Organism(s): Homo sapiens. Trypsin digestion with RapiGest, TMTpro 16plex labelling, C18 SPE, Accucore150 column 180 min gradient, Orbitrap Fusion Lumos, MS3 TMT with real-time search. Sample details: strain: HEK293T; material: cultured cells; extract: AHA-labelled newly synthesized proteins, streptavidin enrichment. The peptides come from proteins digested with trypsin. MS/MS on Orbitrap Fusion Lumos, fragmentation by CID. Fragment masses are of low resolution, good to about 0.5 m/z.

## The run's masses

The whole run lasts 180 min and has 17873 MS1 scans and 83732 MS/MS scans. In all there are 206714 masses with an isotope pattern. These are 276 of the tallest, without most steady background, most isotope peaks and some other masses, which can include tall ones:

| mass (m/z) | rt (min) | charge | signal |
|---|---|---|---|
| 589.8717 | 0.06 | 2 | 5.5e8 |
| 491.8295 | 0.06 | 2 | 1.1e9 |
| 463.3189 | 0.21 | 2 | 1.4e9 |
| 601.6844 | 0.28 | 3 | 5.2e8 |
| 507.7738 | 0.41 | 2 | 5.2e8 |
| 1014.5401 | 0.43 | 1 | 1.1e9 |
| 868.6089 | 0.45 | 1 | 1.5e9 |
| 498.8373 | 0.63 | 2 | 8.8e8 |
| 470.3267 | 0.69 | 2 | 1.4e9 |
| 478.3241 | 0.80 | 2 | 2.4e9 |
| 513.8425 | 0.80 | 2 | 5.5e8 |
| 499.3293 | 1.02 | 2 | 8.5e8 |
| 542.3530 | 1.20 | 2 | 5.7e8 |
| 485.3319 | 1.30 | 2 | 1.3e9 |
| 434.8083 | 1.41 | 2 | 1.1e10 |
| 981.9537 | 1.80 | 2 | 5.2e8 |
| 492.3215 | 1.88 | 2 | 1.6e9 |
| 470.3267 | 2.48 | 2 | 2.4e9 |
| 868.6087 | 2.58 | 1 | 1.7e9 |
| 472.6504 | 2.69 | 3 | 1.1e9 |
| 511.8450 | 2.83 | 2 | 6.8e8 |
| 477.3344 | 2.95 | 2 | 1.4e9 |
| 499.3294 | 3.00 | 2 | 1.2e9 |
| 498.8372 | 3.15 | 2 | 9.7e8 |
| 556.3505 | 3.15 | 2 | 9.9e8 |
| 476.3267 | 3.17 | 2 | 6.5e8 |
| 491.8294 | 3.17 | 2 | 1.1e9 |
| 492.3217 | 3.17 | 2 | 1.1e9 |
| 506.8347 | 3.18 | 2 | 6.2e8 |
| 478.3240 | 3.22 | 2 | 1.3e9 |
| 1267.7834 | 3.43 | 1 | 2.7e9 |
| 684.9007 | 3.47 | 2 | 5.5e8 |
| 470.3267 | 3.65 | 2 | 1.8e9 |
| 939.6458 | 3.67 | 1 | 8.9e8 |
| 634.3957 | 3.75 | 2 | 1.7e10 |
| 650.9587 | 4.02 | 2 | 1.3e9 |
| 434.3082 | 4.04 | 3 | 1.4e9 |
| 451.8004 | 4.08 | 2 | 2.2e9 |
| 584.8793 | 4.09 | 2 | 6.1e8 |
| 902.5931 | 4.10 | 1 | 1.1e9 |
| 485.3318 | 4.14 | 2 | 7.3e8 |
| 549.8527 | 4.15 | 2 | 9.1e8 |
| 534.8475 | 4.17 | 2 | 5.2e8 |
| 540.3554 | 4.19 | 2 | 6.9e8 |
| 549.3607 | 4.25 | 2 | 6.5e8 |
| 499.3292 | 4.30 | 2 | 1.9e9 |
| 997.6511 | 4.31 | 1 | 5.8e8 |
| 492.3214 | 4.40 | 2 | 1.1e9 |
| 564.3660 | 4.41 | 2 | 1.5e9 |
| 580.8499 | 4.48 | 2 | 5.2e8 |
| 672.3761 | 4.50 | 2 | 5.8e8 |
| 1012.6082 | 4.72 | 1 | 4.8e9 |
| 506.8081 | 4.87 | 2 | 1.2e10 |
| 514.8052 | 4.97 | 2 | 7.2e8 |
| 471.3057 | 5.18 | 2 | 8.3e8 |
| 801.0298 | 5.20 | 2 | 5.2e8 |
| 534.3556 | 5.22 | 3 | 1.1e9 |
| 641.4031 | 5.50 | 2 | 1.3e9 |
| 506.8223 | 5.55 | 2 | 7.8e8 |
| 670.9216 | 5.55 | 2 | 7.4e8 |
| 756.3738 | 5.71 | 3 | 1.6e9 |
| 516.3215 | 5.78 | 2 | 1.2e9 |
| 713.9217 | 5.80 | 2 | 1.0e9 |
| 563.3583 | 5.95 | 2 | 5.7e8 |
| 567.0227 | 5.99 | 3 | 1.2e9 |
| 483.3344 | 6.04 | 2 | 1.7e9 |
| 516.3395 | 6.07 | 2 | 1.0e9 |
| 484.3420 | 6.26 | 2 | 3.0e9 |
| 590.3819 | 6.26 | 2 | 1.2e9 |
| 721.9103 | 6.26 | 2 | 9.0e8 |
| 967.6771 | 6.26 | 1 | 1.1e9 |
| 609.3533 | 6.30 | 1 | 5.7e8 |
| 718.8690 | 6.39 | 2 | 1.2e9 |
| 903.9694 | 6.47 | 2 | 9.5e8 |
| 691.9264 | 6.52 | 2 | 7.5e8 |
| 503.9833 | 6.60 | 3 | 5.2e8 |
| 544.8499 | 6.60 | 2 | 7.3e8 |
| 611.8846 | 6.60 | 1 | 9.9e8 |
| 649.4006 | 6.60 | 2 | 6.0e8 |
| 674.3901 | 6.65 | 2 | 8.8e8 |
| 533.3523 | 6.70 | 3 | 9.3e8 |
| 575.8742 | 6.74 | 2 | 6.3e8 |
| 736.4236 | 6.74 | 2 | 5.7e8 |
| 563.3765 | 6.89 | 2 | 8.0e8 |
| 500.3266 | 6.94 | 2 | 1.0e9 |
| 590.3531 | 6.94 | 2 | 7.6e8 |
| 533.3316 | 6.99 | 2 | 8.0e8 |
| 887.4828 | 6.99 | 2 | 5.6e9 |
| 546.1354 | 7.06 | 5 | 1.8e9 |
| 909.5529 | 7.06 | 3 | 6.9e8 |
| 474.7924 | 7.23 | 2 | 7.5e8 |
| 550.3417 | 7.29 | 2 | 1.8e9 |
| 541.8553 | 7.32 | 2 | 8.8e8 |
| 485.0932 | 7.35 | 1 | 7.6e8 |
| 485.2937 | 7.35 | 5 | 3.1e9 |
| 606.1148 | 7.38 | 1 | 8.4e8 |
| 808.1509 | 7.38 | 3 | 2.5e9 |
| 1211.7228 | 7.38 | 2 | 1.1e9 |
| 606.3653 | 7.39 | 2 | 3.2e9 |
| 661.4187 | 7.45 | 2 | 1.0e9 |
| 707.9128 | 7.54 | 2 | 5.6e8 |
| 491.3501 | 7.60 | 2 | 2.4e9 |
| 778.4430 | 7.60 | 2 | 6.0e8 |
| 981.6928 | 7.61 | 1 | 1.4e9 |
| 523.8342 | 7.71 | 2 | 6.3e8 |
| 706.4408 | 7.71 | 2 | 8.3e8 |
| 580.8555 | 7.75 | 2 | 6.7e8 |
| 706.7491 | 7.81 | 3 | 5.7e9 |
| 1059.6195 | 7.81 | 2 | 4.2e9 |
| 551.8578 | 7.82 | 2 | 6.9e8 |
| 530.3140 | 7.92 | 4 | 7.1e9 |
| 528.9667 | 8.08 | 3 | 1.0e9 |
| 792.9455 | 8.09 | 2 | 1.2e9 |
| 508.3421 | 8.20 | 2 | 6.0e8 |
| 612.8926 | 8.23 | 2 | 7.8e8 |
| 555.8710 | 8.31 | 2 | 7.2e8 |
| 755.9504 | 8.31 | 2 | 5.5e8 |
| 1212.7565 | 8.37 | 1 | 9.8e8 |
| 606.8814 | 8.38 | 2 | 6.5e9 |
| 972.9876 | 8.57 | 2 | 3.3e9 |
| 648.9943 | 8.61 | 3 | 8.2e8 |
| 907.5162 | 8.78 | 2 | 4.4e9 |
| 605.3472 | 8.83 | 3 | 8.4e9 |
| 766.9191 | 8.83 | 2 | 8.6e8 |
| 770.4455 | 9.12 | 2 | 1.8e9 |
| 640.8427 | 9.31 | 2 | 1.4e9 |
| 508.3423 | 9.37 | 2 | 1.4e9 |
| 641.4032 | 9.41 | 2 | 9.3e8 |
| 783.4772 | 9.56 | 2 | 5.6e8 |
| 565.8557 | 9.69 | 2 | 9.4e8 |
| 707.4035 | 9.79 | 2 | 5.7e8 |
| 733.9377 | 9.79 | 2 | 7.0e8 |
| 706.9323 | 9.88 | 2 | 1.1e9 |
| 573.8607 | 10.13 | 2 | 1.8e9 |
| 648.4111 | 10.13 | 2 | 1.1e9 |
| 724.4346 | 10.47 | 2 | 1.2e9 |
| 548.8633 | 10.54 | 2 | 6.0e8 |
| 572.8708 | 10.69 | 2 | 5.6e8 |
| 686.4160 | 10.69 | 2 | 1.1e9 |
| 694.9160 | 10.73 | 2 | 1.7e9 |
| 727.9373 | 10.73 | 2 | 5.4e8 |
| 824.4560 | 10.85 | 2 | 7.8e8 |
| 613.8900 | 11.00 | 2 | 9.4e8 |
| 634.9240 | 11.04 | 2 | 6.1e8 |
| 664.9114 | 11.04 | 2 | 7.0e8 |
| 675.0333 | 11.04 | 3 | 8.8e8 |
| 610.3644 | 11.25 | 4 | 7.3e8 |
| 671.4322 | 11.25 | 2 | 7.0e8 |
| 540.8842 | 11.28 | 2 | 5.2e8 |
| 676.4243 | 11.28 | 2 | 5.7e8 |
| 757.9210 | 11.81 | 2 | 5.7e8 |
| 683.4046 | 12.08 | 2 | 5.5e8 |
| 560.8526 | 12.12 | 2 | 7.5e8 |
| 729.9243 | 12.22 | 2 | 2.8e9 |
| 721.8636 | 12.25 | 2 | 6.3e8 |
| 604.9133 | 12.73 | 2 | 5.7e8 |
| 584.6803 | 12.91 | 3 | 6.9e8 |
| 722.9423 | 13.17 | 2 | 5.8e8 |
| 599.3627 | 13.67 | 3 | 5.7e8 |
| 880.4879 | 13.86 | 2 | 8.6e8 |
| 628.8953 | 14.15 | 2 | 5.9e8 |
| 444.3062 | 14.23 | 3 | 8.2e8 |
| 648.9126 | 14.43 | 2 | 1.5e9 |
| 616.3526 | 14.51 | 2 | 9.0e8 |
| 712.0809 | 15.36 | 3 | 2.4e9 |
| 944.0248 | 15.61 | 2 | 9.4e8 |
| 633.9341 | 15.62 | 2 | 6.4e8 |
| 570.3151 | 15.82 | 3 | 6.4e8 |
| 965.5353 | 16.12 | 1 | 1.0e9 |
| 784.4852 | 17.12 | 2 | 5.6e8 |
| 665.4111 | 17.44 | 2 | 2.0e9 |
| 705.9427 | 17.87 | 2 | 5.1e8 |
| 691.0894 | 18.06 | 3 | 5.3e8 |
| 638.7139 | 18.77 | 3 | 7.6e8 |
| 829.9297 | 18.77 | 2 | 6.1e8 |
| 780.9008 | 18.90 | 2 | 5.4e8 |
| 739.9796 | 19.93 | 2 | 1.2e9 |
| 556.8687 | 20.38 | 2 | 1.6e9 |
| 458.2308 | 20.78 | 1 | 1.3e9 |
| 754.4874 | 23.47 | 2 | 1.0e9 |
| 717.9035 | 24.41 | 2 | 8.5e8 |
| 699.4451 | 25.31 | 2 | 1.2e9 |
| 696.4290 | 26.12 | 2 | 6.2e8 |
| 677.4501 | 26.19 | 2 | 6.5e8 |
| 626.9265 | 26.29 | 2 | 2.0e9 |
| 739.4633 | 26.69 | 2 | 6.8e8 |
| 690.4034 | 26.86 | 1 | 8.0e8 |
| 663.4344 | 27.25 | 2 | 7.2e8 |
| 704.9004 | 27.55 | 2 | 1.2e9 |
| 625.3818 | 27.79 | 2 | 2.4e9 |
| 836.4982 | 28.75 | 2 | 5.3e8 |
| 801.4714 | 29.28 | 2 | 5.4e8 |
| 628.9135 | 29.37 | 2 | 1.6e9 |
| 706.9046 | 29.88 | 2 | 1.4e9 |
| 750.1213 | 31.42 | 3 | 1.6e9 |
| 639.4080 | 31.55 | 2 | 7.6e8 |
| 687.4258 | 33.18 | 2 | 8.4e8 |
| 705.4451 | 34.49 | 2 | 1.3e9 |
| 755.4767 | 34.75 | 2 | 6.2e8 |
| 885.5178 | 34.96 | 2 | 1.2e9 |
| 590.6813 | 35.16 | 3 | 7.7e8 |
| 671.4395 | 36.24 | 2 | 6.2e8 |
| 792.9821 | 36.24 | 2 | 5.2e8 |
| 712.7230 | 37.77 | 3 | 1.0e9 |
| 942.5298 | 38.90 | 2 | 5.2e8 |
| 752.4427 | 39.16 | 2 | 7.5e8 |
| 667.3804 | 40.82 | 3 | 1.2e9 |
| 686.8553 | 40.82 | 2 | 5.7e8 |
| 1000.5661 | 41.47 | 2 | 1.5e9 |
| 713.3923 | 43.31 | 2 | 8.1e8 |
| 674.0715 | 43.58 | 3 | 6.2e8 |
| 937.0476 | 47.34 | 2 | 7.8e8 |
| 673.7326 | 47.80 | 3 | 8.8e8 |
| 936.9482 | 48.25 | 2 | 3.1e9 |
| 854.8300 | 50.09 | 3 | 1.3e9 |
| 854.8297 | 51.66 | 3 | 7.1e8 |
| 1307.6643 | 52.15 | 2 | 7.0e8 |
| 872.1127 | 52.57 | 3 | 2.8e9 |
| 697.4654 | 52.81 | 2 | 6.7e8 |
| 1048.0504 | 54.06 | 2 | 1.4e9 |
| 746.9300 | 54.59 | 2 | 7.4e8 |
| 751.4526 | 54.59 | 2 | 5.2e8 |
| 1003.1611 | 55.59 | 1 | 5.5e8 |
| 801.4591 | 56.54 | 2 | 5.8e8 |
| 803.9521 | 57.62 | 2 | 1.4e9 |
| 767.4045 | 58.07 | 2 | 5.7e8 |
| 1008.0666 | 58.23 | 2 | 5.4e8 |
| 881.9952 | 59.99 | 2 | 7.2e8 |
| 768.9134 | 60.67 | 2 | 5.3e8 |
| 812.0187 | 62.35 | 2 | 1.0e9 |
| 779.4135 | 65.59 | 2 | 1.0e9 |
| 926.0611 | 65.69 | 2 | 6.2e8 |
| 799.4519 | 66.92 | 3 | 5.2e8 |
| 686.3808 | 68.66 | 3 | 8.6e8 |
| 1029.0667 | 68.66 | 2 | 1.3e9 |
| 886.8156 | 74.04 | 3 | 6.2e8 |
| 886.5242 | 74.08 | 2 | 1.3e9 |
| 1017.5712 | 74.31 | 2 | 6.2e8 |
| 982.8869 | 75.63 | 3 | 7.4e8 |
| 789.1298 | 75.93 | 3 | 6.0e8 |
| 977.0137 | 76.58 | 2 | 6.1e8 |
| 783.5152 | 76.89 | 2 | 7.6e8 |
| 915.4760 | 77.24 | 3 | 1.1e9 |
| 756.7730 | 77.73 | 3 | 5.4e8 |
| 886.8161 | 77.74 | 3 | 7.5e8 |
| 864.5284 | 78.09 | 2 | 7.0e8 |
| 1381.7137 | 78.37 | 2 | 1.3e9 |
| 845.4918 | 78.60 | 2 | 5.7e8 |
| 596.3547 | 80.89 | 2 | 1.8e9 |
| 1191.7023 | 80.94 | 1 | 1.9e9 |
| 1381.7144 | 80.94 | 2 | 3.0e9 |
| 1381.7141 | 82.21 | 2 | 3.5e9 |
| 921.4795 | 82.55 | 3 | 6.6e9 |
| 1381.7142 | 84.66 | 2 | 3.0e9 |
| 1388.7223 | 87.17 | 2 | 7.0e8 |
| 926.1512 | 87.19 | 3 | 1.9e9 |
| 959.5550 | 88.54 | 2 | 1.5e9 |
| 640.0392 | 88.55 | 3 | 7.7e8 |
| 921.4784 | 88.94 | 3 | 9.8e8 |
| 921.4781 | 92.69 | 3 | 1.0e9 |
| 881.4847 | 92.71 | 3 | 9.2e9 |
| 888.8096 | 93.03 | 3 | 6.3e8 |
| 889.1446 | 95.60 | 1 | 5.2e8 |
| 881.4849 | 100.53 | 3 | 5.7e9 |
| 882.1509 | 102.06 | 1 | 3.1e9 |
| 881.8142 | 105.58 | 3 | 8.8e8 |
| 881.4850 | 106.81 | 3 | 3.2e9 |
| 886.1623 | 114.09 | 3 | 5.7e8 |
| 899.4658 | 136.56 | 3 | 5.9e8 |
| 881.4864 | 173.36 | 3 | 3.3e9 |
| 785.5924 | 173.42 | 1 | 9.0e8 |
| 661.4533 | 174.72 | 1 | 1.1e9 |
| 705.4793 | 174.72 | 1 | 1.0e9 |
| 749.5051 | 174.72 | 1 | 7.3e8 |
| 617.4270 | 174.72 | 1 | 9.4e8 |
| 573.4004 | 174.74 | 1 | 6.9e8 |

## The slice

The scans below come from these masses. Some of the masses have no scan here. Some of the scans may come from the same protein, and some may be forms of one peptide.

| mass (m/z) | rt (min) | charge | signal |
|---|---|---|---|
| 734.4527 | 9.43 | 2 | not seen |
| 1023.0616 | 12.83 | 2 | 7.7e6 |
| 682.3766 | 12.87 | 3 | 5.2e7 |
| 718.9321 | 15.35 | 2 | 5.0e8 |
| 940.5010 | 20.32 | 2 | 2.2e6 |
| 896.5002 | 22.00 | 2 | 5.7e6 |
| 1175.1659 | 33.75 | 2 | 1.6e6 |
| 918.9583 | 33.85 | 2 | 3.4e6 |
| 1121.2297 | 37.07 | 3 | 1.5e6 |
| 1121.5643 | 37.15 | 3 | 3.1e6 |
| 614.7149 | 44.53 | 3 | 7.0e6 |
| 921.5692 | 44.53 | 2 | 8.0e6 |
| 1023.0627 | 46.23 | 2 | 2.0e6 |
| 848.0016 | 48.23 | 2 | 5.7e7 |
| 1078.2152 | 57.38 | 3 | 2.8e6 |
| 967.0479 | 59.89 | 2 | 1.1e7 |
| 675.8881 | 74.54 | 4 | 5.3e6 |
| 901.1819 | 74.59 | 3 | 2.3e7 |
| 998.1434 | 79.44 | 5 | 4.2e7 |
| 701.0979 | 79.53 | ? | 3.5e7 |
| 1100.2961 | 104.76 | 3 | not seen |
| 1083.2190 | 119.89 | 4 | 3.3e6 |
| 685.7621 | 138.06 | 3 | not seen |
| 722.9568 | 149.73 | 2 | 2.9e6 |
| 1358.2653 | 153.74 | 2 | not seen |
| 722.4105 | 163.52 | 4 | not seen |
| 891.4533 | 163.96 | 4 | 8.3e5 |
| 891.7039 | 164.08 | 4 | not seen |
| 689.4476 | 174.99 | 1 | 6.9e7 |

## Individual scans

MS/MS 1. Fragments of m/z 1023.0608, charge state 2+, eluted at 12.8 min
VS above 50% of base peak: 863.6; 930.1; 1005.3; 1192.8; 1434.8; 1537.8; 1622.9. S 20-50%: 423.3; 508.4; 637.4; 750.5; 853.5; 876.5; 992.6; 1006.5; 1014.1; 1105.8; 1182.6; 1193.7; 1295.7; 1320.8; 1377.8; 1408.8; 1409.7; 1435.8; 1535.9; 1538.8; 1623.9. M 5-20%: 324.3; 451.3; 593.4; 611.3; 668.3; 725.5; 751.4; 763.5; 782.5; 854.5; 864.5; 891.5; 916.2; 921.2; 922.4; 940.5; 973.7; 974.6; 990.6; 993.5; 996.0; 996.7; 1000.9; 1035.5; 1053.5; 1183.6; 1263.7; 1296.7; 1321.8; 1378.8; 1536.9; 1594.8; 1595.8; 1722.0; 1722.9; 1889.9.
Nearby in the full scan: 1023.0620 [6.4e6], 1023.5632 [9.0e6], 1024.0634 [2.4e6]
Interpretation: VSHVSTGGGASLELLEGK(tmtpro)
Chance of being right: 0.99
Source protein: Phosphoglycerate kinase 1 (PGK1, P00558) (or a close relative)
Interpreted peaks: 324.3 [b3+], 423.3 [b4+], 451.3 [y1+], 508.4 [y2+], 593.4 [b6-H2O+], 611.3 [b6+], 637.4 [y3+], 668.3 [b7+], 725.5 [b8+], 750.5 [y4+], 751.4 [y4+ isotope], 782.5 [b9+], 853.5 [b10+], 854.5 [b10+ isotope], 863.6 [y5+], 864.5 [y5+ isotope], 921.2 [y16-H2O++], 930.1 [y16++], 940.5 [b11+], 973.7 [y17++], 992.6 [y6+], 993.5 [y6+ isotope], 1014.1 [prec-H2O++], 1035.5 [b12-H2O+], 1053.5 [b12+], 1105.8 [y7+], 1182.6 [b13+], 1183.6 [b13+ isotope], 1192.8 [y8+], 1193.7 [y8+ isotope], 1263.7 [y9+], 1295.7 [b14+], 1296.7 [b14+ isotope], 1320.8 [y10+], 1321.8 [y10+ isotope], 1377.8 [y11+], 1378.8 [y11+ isotope], 1408.8 [b15+], 1409.7 [b15+ isotope], 1434.8 [y12+], 1435.8 [y12+ isotope], 1535.9 [y13+], 1536.9 [y13+ isotope], 1537.8 [b16+], 1538.8 [b16+ isotope], 1594.8 [b17+], 1595.8 [b17+ isotope], 1622.9 [y14+], 1623.9 [y14+ isotope], 1722.0 [y15+], 1722.9 [y15+ isotope]

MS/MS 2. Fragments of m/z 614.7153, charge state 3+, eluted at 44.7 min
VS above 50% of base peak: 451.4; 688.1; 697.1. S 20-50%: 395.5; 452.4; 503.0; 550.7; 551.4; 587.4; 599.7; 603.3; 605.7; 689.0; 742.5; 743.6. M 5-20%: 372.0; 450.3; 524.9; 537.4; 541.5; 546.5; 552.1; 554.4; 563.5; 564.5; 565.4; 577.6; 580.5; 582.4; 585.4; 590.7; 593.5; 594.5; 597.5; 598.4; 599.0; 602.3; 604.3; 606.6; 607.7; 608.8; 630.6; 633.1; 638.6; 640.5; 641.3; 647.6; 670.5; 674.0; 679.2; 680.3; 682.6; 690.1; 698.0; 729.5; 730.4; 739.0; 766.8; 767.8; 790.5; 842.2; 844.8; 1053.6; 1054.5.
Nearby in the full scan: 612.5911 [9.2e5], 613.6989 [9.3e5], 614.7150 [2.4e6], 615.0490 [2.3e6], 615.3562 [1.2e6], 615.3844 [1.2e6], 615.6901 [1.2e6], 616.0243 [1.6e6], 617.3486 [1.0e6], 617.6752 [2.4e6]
Interpretation: (tmtpro)-IQPVPVDPQIK(tmtpro)
Chance of being right: 0.99
Source protein: RPA-related protein RADX (RADX, Q6NSI4)
Interpreted peaks: 395.5 [y4++], 451.4 [y1+], 452.4 [y1+ isotope], 546.5 [b2+], 550.7 [y7++], 564.5 [y2+], 742.5 [b4+], 1053.6 [b7+]

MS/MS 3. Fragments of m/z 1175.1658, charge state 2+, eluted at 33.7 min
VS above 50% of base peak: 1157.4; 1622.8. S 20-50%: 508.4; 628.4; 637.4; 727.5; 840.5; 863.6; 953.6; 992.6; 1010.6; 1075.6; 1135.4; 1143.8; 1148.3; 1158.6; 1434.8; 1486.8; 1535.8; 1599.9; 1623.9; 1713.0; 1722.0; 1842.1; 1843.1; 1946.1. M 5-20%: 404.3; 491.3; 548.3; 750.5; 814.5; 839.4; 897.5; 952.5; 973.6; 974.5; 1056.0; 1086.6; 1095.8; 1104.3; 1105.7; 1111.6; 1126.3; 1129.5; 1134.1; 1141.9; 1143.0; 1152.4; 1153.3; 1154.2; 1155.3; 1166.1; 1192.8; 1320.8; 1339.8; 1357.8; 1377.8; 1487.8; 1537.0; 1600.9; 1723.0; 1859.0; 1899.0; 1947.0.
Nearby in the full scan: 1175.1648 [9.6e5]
Relative to scan 1, this peptide measures about 304.21 Da heavier. Shared peaks include scan 1's y8+, y10+, y11+, y12+, y13+, y14+, y15+ and y17++. Shifted by that mass: scan 1's b3+ to 628.4, b4+ to 727.5, b9+ to 1086.6, b12+ to 1357.8, b13+ to 1486.8.
Interpretation: (tmtpro)-VSHVSTGGGASLELLEGK(tmtpro)
Chance of being right: 0.99
Source protein: Phosphoglycerate kinase 1 (PGK1, P00558) (or a close relative)
Interpreted peaks: 404.3 [b1+], 491.3 [b2+], 508.4 [y2+], 628.4 [b3+], 637.4 [y3+], 727.5 [b4+], 750.5 [y4+], 814.5 [b5+], 863.6 [y5+], 897.5 [b6-H2O+], 973.6 [y17++], 992.6 [y6+], 1086.6 [b9+], 1105.7 [y7+], 1166.1 [prec-H2O++], 1192.8 [y8+], 1320.8 [y10+], 1339.8 [b12-H2O+], 1357.8 [b12+], 1377.8 [y11+], 1434.8 [y12+], 1486.8 [b13+], 1487.8 [b13+ isotope], 1535.8 [y13+], 1537.0 [y13+ isotope], 1599.9 [b14+], 1600.9 [b14+ isotope], 1622.8 [y14+], 1623.9 [y14+ isotope], 1713.0 [b15+], 1722.0 [y15+], 1723.0 [y15+ isotope], 1842.1 [b16+], 1843.1 [b16+ isotope], 1859.0 [y16+], 1899.0 [b17+], 1946.1 [y17+], 1947.0 [y17+ isotope]

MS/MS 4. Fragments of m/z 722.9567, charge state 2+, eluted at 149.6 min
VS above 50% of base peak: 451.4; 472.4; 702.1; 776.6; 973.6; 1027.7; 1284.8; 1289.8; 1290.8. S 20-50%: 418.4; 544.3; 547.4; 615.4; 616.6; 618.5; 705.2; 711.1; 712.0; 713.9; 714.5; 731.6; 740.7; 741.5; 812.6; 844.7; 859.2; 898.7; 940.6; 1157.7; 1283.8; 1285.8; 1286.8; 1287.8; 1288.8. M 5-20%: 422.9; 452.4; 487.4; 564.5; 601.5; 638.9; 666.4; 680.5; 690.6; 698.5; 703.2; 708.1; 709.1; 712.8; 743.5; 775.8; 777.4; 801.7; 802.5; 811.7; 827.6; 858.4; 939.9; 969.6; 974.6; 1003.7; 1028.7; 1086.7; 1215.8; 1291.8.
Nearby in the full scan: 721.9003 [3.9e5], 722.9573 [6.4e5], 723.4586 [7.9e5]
Interpretation: (tmtpro)-LEALLELALR
Chance of being right: 0.99
Source protein: Gamma-tubulin complex component 2 (TUBGCP2, Q9BSJ2)
Interpreted peaks: 418.4 [b1+], 472.4 [y4+], 547.4 [b2+], 601.5 [y5+], 618.5 [b3+], 713.9 [prec-H2O++], 714.5 [y6+], 731.6 [b4+], 827.6 [y7+], 844.7 [b5+], 898.7 [y8+], 973.6 [b6+], 974.6 [b6+ isotope], 1027.7 [y9+], 1028.7 [y9+ isotope], 1086.7 [b7+], 1157.7 [b8+]

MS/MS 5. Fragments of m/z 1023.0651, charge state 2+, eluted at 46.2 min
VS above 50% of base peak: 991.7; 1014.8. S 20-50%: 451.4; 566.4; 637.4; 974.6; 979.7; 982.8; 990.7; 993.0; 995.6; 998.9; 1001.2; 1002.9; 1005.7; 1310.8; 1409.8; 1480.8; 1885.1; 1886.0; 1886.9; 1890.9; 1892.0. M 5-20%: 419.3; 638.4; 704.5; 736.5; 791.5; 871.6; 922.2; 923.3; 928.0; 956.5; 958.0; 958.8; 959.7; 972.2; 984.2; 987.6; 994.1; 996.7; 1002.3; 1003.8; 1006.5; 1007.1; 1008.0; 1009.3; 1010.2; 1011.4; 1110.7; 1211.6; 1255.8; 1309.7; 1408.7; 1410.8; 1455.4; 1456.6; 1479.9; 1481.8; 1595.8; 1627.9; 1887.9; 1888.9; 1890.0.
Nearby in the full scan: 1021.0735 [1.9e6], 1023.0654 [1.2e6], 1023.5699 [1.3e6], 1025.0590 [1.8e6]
Interpretation: (tmtpro)-NFPQGFNTVVGEK(tmtpro)
Chance of being right: 0.90
Source protein: ATP-binding cassette sub-family B member 10, mitochondrial (ABCB10, Q9NRK6)
Interpreted peaks: 419.3 [b1+], 451.4 [y1+], 566.4 [b2+], 637.4 [y3+], 638.4 [y3+ isotope], 736.5 [y4+], 791.5 [b4+], 995.6 [b6+], 996.7 [b6+ isotope], 1309.7 [b9+], 1408.7 [b10+], 1479.9 [y11+]

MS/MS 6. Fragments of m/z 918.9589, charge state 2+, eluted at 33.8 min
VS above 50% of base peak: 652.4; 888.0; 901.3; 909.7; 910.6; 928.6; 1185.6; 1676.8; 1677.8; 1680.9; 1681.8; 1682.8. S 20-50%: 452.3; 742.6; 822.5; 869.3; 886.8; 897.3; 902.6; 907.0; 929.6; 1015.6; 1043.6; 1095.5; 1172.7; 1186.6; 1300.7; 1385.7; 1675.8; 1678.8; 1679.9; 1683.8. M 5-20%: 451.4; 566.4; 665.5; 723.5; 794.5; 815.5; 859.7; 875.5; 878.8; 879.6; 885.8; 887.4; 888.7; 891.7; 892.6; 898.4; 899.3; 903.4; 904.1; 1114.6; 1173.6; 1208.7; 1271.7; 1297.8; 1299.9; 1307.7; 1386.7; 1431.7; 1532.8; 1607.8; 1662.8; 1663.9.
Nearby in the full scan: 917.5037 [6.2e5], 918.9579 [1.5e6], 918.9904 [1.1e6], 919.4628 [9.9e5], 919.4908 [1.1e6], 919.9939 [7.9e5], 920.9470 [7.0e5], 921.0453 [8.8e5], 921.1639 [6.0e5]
Interpretation: (tmtpro)-TMDYAEVSNTFVR
Chance of being right: 0.99
Source protein: DNA-directed RNA polymerase III subunit RPC3 (POLR3C, Q9BUI4)
Interpreted peaks: 652.4 [b3+], 723.5 [y6+], 815.5 [b4+], 822.5 [y7+], 909.7 [prec-H2O++], 1015.6 [b6+], 1114.6 [b7+], 1185.6 [y10+], 1186.6 [y10+ isotope], 1300.7 [y11+], 1431.7 [y12+], 1662.8 [b12+], 1663.9 [b12+ isotope]

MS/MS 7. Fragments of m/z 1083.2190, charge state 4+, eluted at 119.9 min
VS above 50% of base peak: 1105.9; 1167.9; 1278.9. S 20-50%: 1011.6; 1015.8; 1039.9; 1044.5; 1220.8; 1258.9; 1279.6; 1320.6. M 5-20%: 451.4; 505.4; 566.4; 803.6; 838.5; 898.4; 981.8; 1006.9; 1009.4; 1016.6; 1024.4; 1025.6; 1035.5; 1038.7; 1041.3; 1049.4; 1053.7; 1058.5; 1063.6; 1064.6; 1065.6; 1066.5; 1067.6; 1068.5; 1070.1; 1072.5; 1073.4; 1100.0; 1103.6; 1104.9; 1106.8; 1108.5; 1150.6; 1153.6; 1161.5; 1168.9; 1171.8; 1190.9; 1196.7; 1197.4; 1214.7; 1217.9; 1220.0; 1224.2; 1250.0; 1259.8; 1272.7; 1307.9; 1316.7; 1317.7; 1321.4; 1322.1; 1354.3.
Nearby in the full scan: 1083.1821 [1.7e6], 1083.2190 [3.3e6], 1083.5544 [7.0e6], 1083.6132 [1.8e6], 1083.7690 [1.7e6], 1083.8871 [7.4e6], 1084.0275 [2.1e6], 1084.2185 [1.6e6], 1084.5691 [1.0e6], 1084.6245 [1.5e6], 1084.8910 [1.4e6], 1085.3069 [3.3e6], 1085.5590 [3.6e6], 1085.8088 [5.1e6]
Interpretation: unassigned

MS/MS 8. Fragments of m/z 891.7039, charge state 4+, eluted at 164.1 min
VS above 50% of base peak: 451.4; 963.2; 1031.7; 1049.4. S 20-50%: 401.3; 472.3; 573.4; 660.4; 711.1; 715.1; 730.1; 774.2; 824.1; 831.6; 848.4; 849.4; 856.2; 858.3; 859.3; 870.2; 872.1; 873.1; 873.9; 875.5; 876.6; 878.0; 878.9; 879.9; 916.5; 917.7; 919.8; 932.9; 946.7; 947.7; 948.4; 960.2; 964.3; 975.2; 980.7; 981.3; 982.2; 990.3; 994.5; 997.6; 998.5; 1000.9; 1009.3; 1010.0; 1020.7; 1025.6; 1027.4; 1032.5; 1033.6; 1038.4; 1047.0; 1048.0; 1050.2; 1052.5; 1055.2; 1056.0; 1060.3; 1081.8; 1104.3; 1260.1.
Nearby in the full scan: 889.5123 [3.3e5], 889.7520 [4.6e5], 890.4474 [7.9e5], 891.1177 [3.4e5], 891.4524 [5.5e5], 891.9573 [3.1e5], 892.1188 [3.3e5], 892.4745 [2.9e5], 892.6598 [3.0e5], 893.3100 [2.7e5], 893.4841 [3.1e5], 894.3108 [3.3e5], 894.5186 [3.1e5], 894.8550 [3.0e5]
Interpretation: (tmtpro)-VEAIIASMQATGAEEAQLQEIEEMITAPER via the M+1 peak
Chance of being right: 0.45
Other contenders: none of these (confidence 0.55)
Source protein: DNA-directed RNA polymerase III subunit RPC3 (POLR3C, Q9BUI4), if the peptide is right
Interpreted peaks: 401.3 [y3+], 472.3 [y4+], 573.4 [y5+]

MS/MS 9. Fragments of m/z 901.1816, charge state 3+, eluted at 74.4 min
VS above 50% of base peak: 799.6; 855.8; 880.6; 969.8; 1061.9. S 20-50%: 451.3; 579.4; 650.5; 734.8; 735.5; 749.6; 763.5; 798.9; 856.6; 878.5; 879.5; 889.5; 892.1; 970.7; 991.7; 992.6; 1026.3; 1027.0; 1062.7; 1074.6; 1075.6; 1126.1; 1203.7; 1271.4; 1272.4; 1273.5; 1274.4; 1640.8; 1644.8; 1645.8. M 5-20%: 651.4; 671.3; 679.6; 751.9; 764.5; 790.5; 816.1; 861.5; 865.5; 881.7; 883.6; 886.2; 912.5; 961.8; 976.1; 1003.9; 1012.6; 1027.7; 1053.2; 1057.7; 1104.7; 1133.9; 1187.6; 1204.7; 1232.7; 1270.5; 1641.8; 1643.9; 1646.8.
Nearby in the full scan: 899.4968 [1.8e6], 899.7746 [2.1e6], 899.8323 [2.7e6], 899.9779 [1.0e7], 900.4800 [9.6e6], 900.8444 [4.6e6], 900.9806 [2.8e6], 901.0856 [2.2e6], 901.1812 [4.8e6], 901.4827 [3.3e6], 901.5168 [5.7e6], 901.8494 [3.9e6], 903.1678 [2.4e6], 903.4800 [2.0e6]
Interpretation: (tmtpro)-MVLAAAGGVEHQ(deam)QLLDLAQK(tmtpro)
Chance of being right: 0.45
Other contenders: (tmtpro)-MVLAAAGGVEHQQLLDLAQK(tmtpro) via the M+1 peak (confidence 0.05); none of these (confidence 0.50)
Source protein: Cytochrome b-c1 complex subunit 1, mitochondrial (UQCRC1, P31930), if the peptide is right
Interpreted peaks for the first candidate: 451.3 [y1+], 579.4 [y2+], 650.5 [y3+], 651.4 [y3+ isotope], 671.3 [b11++], 735.5 [b12++], 763.5 [y4+], 764.5 [y4+ isotope], 790.5 [b5+], 799.6 [b13++], 855.8 [b14++], 861.5 [b6+], 878.5 [y5+], 879.5 [y5+ isotope], 883.6 [y13-H2O++], 969.8 [b16++], 991.7 [y6+], 992.6 [y6+ isotope], 1027.7 [y17++], 1053.2 [b18-H2O++], 1061.9 [b18++], 1074.6 [b9+], 1104.7 [y7+], 1126.1 [b19++], 1133.9 [y19++], 1203.7 [b10+], 1204.7 [b10+ isotope], 1232.7 [y8+]

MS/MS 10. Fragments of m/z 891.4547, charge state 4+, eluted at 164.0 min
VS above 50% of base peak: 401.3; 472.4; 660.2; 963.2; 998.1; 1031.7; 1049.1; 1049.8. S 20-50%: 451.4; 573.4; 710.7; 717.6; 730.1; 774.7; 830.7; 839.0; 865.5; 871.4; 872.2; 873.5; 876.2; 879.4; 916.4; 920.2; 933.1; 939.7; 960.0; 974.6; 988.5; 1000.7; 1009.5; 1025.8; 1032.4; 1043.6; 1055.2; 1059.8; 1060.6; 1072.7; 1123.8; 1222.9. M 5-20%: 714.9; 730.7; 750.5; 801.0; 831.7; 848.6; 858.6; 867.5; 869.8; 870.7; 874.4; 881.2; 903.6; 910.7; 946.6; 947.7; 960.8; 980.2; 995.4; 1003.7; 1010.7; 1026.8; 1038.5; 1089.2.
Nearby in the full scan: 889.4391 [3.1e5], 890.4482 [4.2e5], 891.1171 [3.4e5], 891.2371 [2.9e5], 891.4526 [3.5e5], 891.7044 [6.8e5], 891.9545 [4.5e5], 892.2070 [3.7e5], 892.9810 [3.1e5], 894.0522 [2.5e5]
Interpretation: (tmtpro)-VEAIIASMQATGAEEAQLQEIEEMITAPER
Chance of being right: 0.90
Source protein: DNA-directed RNA polymerase III subunit RPC3 (POLR3C, Q9BUI4)
Interpreted peaks: 401.3 [y3+], 472.4 [y4+], 573.4 [y5+], 717.6 [b4+], 830.7 [b5+], 831.7 [b5+ isotope], 879.4 [y15++], 903.6 [b15++], 946.6 [y8+], 988.5 [b7+], 1059.8 [b18++], 1072.7 [y19++], 1123.8 [b19++], 1222.9 [y22++]

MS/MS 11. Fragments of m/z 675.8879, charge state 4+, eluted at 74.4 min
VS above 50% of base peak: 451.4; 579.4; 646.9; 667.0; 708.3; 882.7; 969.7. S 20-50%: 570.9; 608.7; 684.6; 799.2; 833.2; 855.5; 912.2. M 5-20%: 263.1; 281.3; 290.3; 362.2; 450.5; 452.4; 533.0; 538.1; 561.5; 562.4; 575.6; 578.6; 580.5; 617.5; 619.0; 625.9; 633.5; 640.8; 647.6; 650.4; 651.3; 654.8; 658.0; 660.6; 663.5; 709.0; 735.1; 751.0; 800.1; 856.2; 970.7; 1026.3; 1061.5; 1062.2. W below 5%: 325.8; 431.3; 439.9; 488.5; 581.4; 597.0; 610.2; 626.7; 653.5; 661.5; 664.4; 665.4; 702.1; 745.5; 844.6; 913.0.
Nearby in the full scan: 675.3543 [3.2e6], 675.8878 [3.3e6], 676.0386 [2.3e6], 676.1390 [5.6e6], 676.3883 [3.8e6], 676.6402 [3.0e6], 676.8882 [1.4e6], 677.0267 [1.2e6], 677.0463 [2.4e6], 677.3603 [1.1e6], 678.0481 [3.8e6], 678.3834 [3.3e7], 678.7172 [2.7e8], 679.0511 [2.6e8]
Interpretation: (tmtpro)-MVLAAAGGVEHQQLLDLAQK(tmtpro)
Chance of being right: 0.99
Source protein: Cytochrome b-c1 complex subunit 1, mitochondrial (UQCRC1, P31930)
Interpreted peaks: 290.3 [y2++], 439.9 [y5++], 451.4 [y1+], 452.4 [y1+ isotope], 538.1 [b9++], 561.5 [y2-H2O+], 562.4 [y2-NH3+], 579.4 [y2+], 580.5 [y2+ isotope], 633.5 [y3-NH3+], 650.4 [y3+], 651.3 [y3+ isotope], 735.1 [b12++], 745.5 [y4-H2O+], 799.2 [b13++], 855.5 [b14++], 912.2 [b15++], 969.7 [b16++], 1026.3 [b17++], 1061.5 [b18++]

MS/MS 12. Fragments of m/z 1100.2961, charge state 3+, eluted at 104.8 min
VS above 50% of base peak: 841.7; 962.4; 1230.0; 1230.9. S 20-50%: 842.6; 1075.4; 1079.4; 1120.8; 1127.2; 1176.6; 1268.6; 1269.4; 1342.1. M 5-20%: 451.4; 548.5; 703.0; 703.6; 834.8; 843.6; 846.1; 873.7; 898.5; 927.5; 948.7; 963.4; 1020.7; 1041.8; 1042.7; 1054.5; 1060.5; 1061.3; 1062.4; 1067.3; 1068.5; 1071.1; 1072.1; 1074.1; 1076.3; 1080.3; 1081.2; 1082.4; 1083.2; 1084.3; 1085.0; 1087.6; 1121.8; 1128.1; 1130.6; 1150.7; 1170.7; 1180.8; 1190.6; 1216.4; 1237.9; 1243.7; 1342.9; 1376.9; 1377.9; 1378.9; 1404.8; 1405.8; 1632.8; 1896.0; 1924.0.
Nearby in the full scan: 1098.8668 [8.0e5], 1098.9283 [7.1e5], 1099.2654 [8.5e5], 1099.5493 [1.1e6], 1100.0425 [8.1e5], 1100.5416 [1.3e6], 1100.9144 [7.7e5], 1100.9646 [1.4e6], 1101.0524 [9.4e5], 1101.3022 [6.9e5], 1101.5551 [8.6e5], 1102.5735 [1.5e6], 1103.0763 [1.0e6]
Interpretation: (tmtpro)-EK(tmtpro)EELIEEWQPEPLVPPVPK(tmtpro)
Chance of being right: 0.90
Source protein: Serine palmitoyltransferase 1 (SPTLC1, O15269)
Interpreted peaks: 451.4 [y1+], 548.5 [y2+], 841.7 [y5+], 842.6 [y5+ isotope], 846.1 [y12++], 898.5 [b9++], 962.4 [b10++], 1075.4 [b12++], 1079.4 [y16-H2O++], 1150.7 [y8+], 1230.0 [b15++], 1237.9 [b5+], 1376.9 [y10+], 1377.9 [y10+ isotope]

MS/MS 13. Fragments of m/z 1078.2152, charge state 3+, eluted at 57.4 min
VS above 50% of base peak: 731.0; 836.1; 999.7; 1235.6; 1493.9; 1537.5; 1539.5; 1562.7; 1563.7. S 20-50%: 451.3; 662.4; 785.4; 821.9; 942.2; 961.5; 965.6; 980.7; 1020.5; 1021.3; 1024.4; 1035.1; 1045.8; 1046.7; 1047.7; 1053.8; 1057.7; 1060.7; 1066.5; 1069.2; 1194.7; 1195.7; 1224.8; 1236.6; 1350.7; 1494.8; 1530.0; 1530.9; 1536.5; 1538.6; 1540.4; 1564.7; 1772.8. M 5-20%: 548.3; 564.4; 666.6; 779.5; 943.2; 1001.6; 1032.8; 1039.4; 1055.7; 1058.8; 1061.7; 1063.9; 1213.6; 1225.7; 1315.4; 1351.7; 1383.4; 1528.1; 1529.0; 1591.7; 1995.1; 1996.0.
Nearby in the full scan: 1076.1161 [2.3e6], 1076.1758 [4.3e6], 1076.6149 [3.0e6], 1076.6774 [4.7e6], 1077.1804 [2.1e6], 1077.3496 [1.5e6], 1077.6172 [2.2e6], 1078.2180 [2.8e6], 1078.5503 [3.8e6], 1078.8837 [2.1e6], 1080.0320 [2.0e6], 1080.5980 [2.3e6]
Interpretation: (tmtpro)-YTTDNK(tmtpro)EPIPDDGIYWQANLDR
Chance of being right: 0.90
Source protein: DNA-directed RNA polymerase III subunit RPC3 (POLR3C, Q9BUI4)
Interpreted peaks: 666.6 [b6++], 731.0 [b7++], 779.5 [b8++], 785.4 [b4+], 836.1 [b9++], 942.2 [b11++], 999.7 [b12++], 1224.8 [y18++], 1235.6 [y10+], 1236.6 [y10+ isotope], 1350.7 [y11+], 1351.7 [y11+ isotope], 1383.4 [y21++], 1530.0 [b21++], 1562.7 [y13+], 1563.7 [y13+ isotope], 1772.8 [y15+]

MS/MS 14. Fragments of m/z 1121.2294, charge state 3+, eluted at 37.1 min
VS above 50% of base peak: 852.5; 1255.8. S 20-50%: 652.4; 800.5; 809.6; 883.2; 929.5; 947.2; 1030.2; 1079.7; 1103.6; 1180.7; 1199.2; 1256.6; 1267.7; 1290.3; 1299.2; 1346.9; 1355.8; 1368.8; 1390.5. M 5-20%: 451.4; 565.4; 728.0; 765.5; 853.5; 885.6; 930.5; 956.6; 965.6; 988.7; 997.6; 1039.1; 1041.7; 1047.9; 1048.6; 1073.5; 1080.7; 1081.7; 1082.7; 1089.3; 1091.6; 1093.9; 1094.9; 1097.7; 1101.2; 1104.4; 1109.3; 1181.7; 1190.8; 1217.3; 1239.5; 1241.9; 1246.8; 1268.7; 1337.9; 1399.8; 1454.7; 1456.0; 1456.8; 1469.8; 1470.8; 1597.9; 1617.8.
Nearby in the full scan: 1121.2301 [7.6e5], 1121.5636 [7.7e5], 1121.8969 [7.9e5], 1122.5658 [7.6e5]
Interpretation: (tmtpro)-HQDDEPVNSQYFQTTSTNLSLSNK(tmtpro)
Chance of being right: 0.99
Source protein: RPA-related protein RADX (RADX, Q6NSI4)
Interpreted peaks: 451.4 [y1+], 565.4 [y2+], 652.4 [y3+], 728.0 [b10++], 765.5 [y4+], 800.5 [b4+ or b11-H2O++], 809.6 [b11++], 852.5 [y5+], 853.5 [y5+ isotope], 883.2 [b12++], 929.5 [b5+], 930.5 [b5+ isotope], 947.2 [b13++], 965.6 [y6+], 988.7 [b14-H2O++], 997.6 [b14++], 1039.1 [b15-H2O++], 1079.7 [y7+], 1080.7 [y7+ isotope], 1082.7 [b16-H2O++], 1091.6 [b16++], 1180.7 [y8+], 1181.7 [y8+ isotope], 1199.2 [b18++], 1217.3 [y19++], 1239.5 [b8+], 1246.8 [b19-H2O++], 1255.8 [b19++], 1267.7 [y9+], 1268.7 [y9+ isotope], 1290.3 [b20-H2O++], 1299.2 [b20++], 1346.9 [b21-H2O++], 1355.8 [b21++], 1368.8 [y10+], 1454.7 [b10+], 1469.8 [y11+], 1470.8 [y11+ isotope], 1597.9 [y12+], 1617.8 [b11+]

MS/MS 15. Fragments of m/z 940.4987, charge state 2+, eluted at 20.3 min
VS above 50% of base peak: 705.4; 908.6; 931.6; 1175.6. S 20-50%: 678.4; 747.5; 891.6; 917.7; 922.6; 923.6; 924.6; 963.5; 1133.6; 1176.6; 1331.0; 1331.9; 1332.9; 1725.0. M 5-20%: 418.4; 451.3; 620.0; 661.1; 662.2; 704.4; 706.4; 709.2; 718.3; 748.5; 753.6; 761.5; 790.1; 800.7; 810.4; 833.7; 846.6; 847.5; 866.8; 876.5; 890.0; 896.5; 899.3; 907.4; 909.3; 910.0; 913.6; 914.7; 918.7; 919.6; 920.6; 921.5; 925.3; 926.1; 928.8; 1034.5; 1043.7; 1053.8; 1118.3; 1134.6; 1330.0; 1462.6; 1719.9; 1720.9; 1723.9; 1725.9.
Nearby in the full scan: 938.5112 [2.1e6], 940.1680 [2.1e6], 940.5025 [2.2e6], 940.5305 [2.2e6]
Interpretation: (tmtpro)-LTADPDSEVATTSLR
Chance of being right: 0.90
Source protein: E3 SUMO-protein ligase PIAS3 (PIAS3, Q9Y6X2)
Interpreted peaks: 418.4 [b1+], 705.4 [b4+], 706.4 [b4+ isotope], 747.5 [y7+], 748.5 [y7+ isotope], 876.5 [y8+], 931.6 [prec-H2O++], 963.5 [y9+], 1133.6 [b8+], 1134.6 [b8+ isotope], 1175.6 [y11+], 1176.6 [y11+ isotope], 1462.6 [y14+]

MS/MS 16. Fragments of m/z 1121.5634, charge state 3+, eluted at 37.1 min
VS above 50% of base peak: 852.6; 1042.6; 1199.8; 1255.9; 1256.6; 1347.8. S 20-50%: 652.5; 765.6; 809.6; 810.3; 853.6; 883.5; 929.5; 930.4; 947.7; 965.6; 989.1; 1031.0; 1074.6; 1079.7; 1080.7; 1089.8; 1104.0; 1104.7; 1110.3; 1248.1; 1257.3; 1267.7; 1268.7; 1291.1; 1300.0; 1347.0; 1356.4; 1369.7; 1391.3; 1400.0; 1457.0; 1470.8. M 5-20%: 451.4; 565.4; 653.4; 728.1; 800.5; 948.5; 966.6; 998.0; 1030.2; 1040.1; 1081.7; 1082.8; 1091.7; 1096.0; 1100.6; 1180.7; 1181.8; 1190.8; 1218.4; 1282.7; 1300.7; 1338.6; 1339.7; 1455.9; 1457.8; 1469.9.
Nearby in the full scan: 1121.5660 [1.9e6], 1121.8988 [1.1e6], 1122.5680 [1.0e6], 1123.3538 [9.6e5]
Interpretation: (tmtpro)-HQDDEPVN(deam)SQYFQTTSTNLSLSNK(tmtpro)
Chance of being right: 0.40
Other contenders: (tmtpro)-HQDDEPVNSQ(deam)YFQTTSTNLSLSNK(tmtpro) (confidence 0.25); (tmtpro)-HQ(deam)DDEPVNSQYFQTTSTNLSLSNK(tmtpro) (confidence 0.20); none of these (confidence 0.15)
Source protein: RPA-related protein RADX (RADX, Q6NSI4)
Interpreted peaks for the first candidate: 451.4 [y1+], 565.4 [y2+], 652.5 [y3+], 653.4 [y3+ isotope], 765.6 [y4+], 800.5 [b4+], 852.6 [y5+], 853.6 [y5+ isotope], 883.5 [b12++], 929.5 [b5+], 930.4 [b5+ isotope], 947.7 [b13++], 965.6 [y6+], 989.1 [b14-H2O++], 998.0 [b14++], 1079.7 [y7+], 1180.7 [y8+], 1190.8 [b18-H2O++], 1199.8 [b18++], 1255.9 [b19++], 1267.7 [y9+], 1300.0 [b20++], 1356.4 [b21++], 1400.0 [b22++], 1455.9 [b10+], 1457.0 [b23++], 1469.9 [y11+]

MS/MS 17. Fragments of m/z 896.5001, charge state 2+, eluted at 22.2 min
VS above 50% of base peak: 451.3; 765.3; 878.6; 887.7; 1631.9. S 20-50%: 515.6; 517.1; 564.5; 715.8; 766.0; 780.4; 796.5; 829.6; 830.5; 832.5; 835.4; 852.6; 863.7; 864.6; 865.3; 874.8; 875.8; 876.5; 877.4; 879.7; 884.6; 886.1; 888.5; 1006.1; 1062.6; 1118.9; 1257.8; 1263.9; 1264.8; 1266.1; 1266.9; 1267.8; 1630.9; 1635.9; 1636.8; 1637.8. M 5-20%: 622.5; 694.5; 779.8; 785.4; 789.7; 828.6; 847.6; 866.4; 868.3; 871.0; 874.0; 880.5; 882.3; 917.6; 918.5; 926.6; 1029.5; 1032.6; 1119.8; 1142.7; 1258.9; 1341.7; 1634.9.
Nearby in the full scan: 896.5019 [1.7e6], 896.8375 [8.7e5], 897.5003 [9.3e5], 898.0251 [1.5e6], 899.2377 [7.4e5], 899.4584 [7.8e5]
Interpretation: (tmtpro)-GYMEIEQSVK(tmtpro)
Chance of being right: 0.80
Other contenders: none of these (confidence 0.20)
Source protein: Keratinocyte-associated transmembrane protein 2 (KCT2, Q8NC54) (or a close relative), if the peptide is right
Interpreted peaks: 451.3 [y1+], 715.8 [y9++], 765.3 [y4+], 785.4 [b4+], 887.7 [prec-H2O++], 1341.7 [b9+]

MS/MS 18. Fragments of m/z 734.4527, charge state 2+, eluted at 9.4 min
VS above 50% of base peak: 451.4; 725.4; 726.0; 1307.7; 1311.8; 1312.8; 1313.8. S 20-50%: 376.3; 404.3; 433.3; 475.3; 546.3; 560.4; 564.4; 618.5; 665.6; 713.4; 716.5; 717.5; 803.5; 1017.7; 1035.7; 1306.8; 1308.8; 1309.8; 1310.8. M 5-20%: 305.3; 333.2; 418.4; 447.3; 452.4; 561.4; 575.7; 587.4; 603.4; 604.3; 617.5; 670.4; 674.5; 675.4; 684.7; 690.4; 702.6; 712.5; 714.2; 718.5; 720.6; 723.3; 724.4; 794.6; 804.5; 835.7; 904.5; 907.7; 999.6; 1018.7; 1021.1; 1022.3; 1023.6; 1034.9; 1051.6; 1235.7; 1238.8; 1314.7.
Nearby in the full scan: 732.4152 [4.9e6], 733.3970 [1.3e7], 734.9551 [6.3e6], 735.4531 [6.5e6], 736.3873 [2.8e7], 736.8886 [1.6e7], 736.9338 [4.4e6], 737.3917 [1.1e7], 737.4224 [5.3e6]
Interpretation: (tmtpro)-QQLETLK(tmtpro)
Chance of being right: 0.98
Source protein: DNA-directed RNA polymerase III subunit RPC3 (POLR3C, Q9BUI4)
Interpreted peaks: 433.3 [b1+], 451.4 [y1+], 452.4 [y1+ isotope], 546.3 [y2-H2O+], 561.4 [b2+], 564.4 [y2+], 665.6 [y3+], 674.5 [b3+], 725.4 [prec-H2O++], 794.6 [y4+], 803.5 [b4+], 804.5 [b4+ isotope], 904.5 [b5+], 907.7 [y5+], 999.6 [b6-H2O+], 1017.7 [b6+], 1035.7 [y6+]

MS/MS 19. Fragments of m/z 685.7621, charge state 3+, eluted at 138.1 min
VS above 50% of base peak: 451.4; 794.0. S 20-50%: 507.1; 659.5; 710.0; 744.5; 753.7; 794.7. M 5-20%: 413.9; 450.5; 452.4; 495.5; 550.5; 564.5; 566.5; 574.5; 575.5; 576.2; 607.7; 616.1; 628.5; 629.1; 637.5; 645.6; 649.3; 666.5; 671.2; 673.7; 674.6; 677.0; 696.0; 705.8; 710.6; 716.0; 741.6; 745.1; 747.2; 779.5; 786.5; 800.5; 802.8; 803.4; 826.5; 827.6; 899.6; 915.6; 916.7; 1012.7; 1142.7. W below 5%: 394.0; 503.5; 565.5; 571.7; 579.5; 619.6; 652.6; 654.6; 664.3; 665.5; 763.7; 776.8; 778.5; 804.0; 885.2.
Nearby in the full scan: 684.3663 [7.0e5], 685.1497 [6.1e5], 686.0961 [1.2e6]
Interpretation: (tmtpro)-VGLVLLLQDYSVK(tmtpro)
Chance of being right: 0.99
Source protein: RPA-related protein RADX (RADX, Q6NSI4)
Interpreted peaks: 450.5 [b6++], 451.4 [y1+], 452.4 [y1+ isotope], 507.1 [b7++], 550.5 [y2+], 574.5 [b3+], 628.5 [b9++], 637.5 [y3+], 673.7 [b4+], 710.0 [b10++], 741.6 [y10++], 744.5 [b11-H2O++], 753.7 [b11++], 786.5 [b5+], 794.0 [b12-H2O++], 800.5 [y4+], 803.4 [b12++], 826.5 [y12++], 899.6 [b6+], 915.6 [y5+], 1012.7 [b7+]

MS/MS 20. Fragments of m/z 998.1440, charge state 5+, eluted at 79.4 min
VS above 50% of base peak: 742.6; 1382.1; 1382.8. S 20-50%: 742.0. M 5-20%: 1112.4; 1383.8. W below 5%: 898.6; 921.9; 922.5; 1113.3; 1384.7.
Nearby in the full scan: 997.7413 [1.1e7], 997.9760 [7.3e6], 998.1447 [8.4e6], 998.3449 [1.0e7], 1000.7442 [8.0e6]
Interpretation: unidentified

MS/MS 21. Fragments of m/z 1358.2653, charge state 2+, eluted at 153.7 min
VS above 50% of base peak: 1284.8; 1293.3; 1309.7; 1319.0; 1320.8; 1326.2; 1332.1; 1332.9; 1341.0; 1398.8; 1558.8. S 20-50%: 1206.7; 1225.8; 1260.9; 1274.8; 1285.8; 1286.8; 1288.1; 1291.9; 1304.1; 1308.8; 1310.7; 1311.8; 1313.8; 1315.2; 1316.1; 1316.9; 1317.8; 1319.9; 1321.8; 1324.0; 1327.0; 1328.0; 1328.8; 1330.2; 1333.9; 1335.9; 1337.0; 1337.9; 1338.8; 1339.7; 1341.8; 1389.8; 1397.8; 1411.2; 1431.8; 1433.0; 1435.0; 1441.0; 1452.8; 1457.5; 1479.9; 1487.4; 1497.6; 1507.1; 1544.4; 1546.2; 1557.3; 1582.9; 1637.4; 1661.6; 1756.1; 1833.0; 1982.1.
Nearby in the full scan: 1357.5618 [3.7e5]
Interpretation: (tmtpro)-TLYSDTGELIVEELLLNGK(tmtpro)
Chance of being right: 0.60
Other contenders: (tmtpro)-ASSHSSQTQGGGSVTK(tmtpro)K(tmtpro)R (confidence 0.05); none of these (confidence 0.35)
Source protein: DNA-directed RNA polymerase III subunit RPC3 (POLR3C, Q9BUI4), if the peptide is right
Interpreted peaks for the first candidate: 1284.8 [b9+], 1285.8 [b9+ isotope], 1319.0 [y9+], 1319.9 [y9+ isotope], 1397.8 [b10+], 1398.8 [b10+ isotope], 1431.8 [y10+], 1433.0 [y10+ isotope]

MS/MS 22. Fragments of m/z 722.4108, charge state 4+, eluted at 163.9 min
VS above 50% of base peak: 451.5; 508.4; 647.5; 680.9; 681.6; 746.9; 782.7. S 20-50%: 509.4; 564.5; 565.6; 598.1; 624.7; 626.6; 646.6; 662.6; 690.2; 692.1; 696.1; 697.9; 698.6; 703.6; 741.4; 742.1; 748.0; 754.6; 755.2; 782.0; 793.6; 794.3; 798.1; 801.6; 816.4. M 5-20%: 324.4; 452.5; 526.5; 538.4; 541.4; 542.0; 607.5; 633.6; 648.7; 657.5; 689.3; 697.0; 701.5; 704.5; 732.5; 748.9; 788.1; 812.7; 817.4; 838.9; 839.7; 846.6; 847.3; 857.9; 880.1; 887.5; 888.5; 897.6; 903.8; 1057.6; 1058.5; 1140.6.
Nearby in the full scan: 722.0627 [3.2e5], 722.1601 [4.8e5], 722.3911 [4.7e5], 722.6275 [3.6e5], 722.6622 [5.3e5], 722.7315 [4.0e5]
Interpretation: (tmtpro)-QVLDQYLTLLADDPLEFVGK(tmtpro) via the M+1 peak
Chance of being right: 0.85
Other contenders: none of these (confidence 0.15)
Source protein: DNA-directed RNA polymerase III subunit RPC3 (POLR3C, Q9BUI4)
Interpreted peaks: 451.5 [y1+], 452.5 [y1+ isotope], 508.4 [y2+], 509.4 [y2+ isotope], 607.5 [y3+], 662.6 [y9++], 697.9 [y10++], 746.9 [b10++], 754.6 [y4+], 782.0 [b11++]

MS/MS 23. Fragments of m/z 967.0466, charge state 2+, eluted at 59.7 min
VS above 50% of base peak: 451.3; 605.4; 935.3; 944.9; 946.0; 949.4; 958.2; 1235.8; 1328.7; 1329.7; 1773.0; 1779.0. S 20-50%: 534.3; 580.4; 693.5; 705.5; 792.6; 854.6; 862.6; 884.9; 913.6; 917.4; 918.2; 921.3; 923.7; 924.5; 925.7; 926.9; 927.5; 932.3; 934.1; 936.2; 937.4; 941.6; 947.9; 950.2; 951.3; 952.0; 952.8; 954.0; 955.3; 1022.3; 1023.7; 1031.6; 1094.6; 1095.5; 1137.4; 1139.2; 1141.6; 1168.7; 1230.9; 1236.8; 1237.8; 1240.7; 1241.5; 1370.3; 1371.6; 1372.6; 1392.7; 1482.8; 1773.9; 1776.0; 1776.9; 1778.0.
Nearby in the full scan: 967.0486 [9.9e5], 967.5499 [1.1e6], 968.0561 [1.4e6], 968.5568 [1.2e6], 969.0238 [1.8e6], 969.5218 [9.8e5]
Interpretation: (tmtpro)-AASAPYFEVLEK(tmtpro)
Chance of being right: 0.99
Source protein: Gamma-tubulin complex component 2 (TUBGCP2, Q9BSJ2)
Interpreted peaks: 451.3 [y1+], 534.3 [b3+], 580.4 [y2+], 605.4 [b4+], 693.5 [y3+], 792.6 [y4+], 958.2 [prec-H2O++], 1141.6 [b8+], 1240.7 [b9+], 1241.5 [b9+ isotope], 1328.7 [y8+], 1329.7 [y8+ isotope], 1482.8 [b11+]

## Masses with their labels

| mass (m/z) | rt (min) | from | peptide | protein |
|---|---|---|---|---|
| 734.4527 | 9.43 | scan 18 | (tmtpro)-QQLETLK(tmtpro) | POLR3C |
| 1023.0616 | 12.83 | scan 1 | VSHVSTGGGASLELLEGK(tmtpro) | PGK1 (or a close relative) |
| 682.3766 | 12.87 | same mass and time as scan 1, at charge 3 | VSHVSTGGGASLELLEGK(tmtpro) | PGK1 (or a close relative) |
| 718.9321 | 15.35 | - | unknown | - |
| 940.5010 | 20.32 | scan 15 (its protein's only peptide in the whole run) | (tmtpro)-LTADPDSEVATTSLR | PIAS3 (rests on one peptide) |
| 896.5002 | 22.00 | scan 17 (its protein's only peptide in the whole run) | (tmtpro)-GYMEIEQSVK(tmtpro) (uncertain) | KCT2 (or a close relative), if the peptide is right (rests on one peptide) |
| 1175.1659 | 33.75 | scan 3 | (tmtpro)-VSHVSTGGGASLELLEGK(tmtpro) | PGK1 (or a close relative) |
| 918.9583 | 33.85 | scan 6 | (tmtpro)-TMDYAEVSNTFVR | POLR3C |
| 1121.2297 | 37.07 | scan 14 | (tmtpro)-HQDDEPVNSQYFQTTSTNLSLSNK(tmtpro) | RADX |
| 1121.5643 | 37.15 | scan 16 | (tmtpro)-HQDDEPVN(deam)SQYFQTTSTNLSLSNK(tmtpro) (site uncertain) | RADX |
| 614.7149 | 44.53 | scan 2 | (tmtpro)-IQPVPVDPQIK(tmtpro) | RADX |
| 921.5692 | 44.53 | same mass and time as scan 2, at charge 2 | (tmtpro)-IQPVPVDPQIK(tmtpro) | RADX |
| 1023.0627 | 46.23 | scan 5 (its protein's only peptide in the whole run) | (tmtpro)-NFPQGFNTVVGEK(tmtpro) | ABCB10 (rests on one peptide) |
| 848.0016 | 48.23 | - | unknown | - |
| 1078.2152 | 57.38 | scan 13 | (tmtpro)-YTTDNK(tmtpro)EPIPDDGIYWQANLDR | POLR3C |
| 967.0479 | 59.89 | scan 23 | (tmtpro)-AASAPYFEVLEK(tmtpro) | TUBGCP2 |
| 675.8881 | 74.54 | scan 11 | (tmtpro)-MVLAAAGGVEHQQLLDLAQK(tmtpro) | UQCRC1 |
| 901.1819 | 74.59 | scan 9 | (tmtpro)-MVLAAAGGVEHQ(deam)QLLDLAQK(tmtpro) (only a guess) | UQCRC1, if the peptide is right |
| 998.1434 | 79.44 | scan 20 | unknown | - |
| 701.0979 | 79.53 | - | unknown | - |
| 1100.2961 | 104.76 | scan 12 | (tmtpro)-EK(tmtpro)EELIEEWQPEPLVPPVPK(tmtpro) | SPTLC1 |
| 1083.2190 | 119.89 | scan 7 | unknown | - |
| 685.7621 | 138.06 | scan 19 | (tmtpro)-VGLVLLLQDYSVK(tmtpro) | RADX |
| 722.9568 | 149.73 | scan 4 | (tmtpro)-LEALLELALR | TUBGCP2 |
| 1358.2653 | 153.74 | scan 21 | (tmtpro)-TLYSDTGELIVEELLLNGK(tmtpro) (uncertain) | POLR3C, if the peptide is right |
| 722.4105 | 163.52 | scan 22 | (tmtpro)-QVLDQYLTLLADDPLEFVGK(tmtpro) via the M+1 peak | POLR3C |
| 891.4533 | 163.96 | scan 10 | (tmtpro)-VEAIIASMQATGAEEAQLQEIEEMITAPER | POLR3C |
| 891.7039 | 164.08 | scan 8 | (tmtpro)-VEAIIASMQATGAEEAQLQEIEEMITAPER via the M+1 peak (only a guess) | POLR3C, if the peptide is right |
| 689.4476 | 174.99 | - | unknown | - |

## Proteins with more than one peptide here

- Scans 2, 14, 16 and 19: 3 peptides of RPA-related protein RADX (RADX, Q6NSI4). These scans cover residues 292-304, 311-321 and 601-624 of its 855 residues.
- Scans 4 and 23: 2 peptides of Gamma-tubulin complex component 2 (TUBGCP2, Q9BSJ2). These scans cover residues 382-393 and 551-560 of its 902 residues.
- Scans 6, 10, 13, 18 and 22: 5 peptides of DNA-directed RNA polymerase III subunit RPC3 (POLR3C, Q9BUI4). These scans cover residues 138-150, 220-241, 306-325 and 467-503 of its 534 residues. Scans 8 and 21 may belong here too.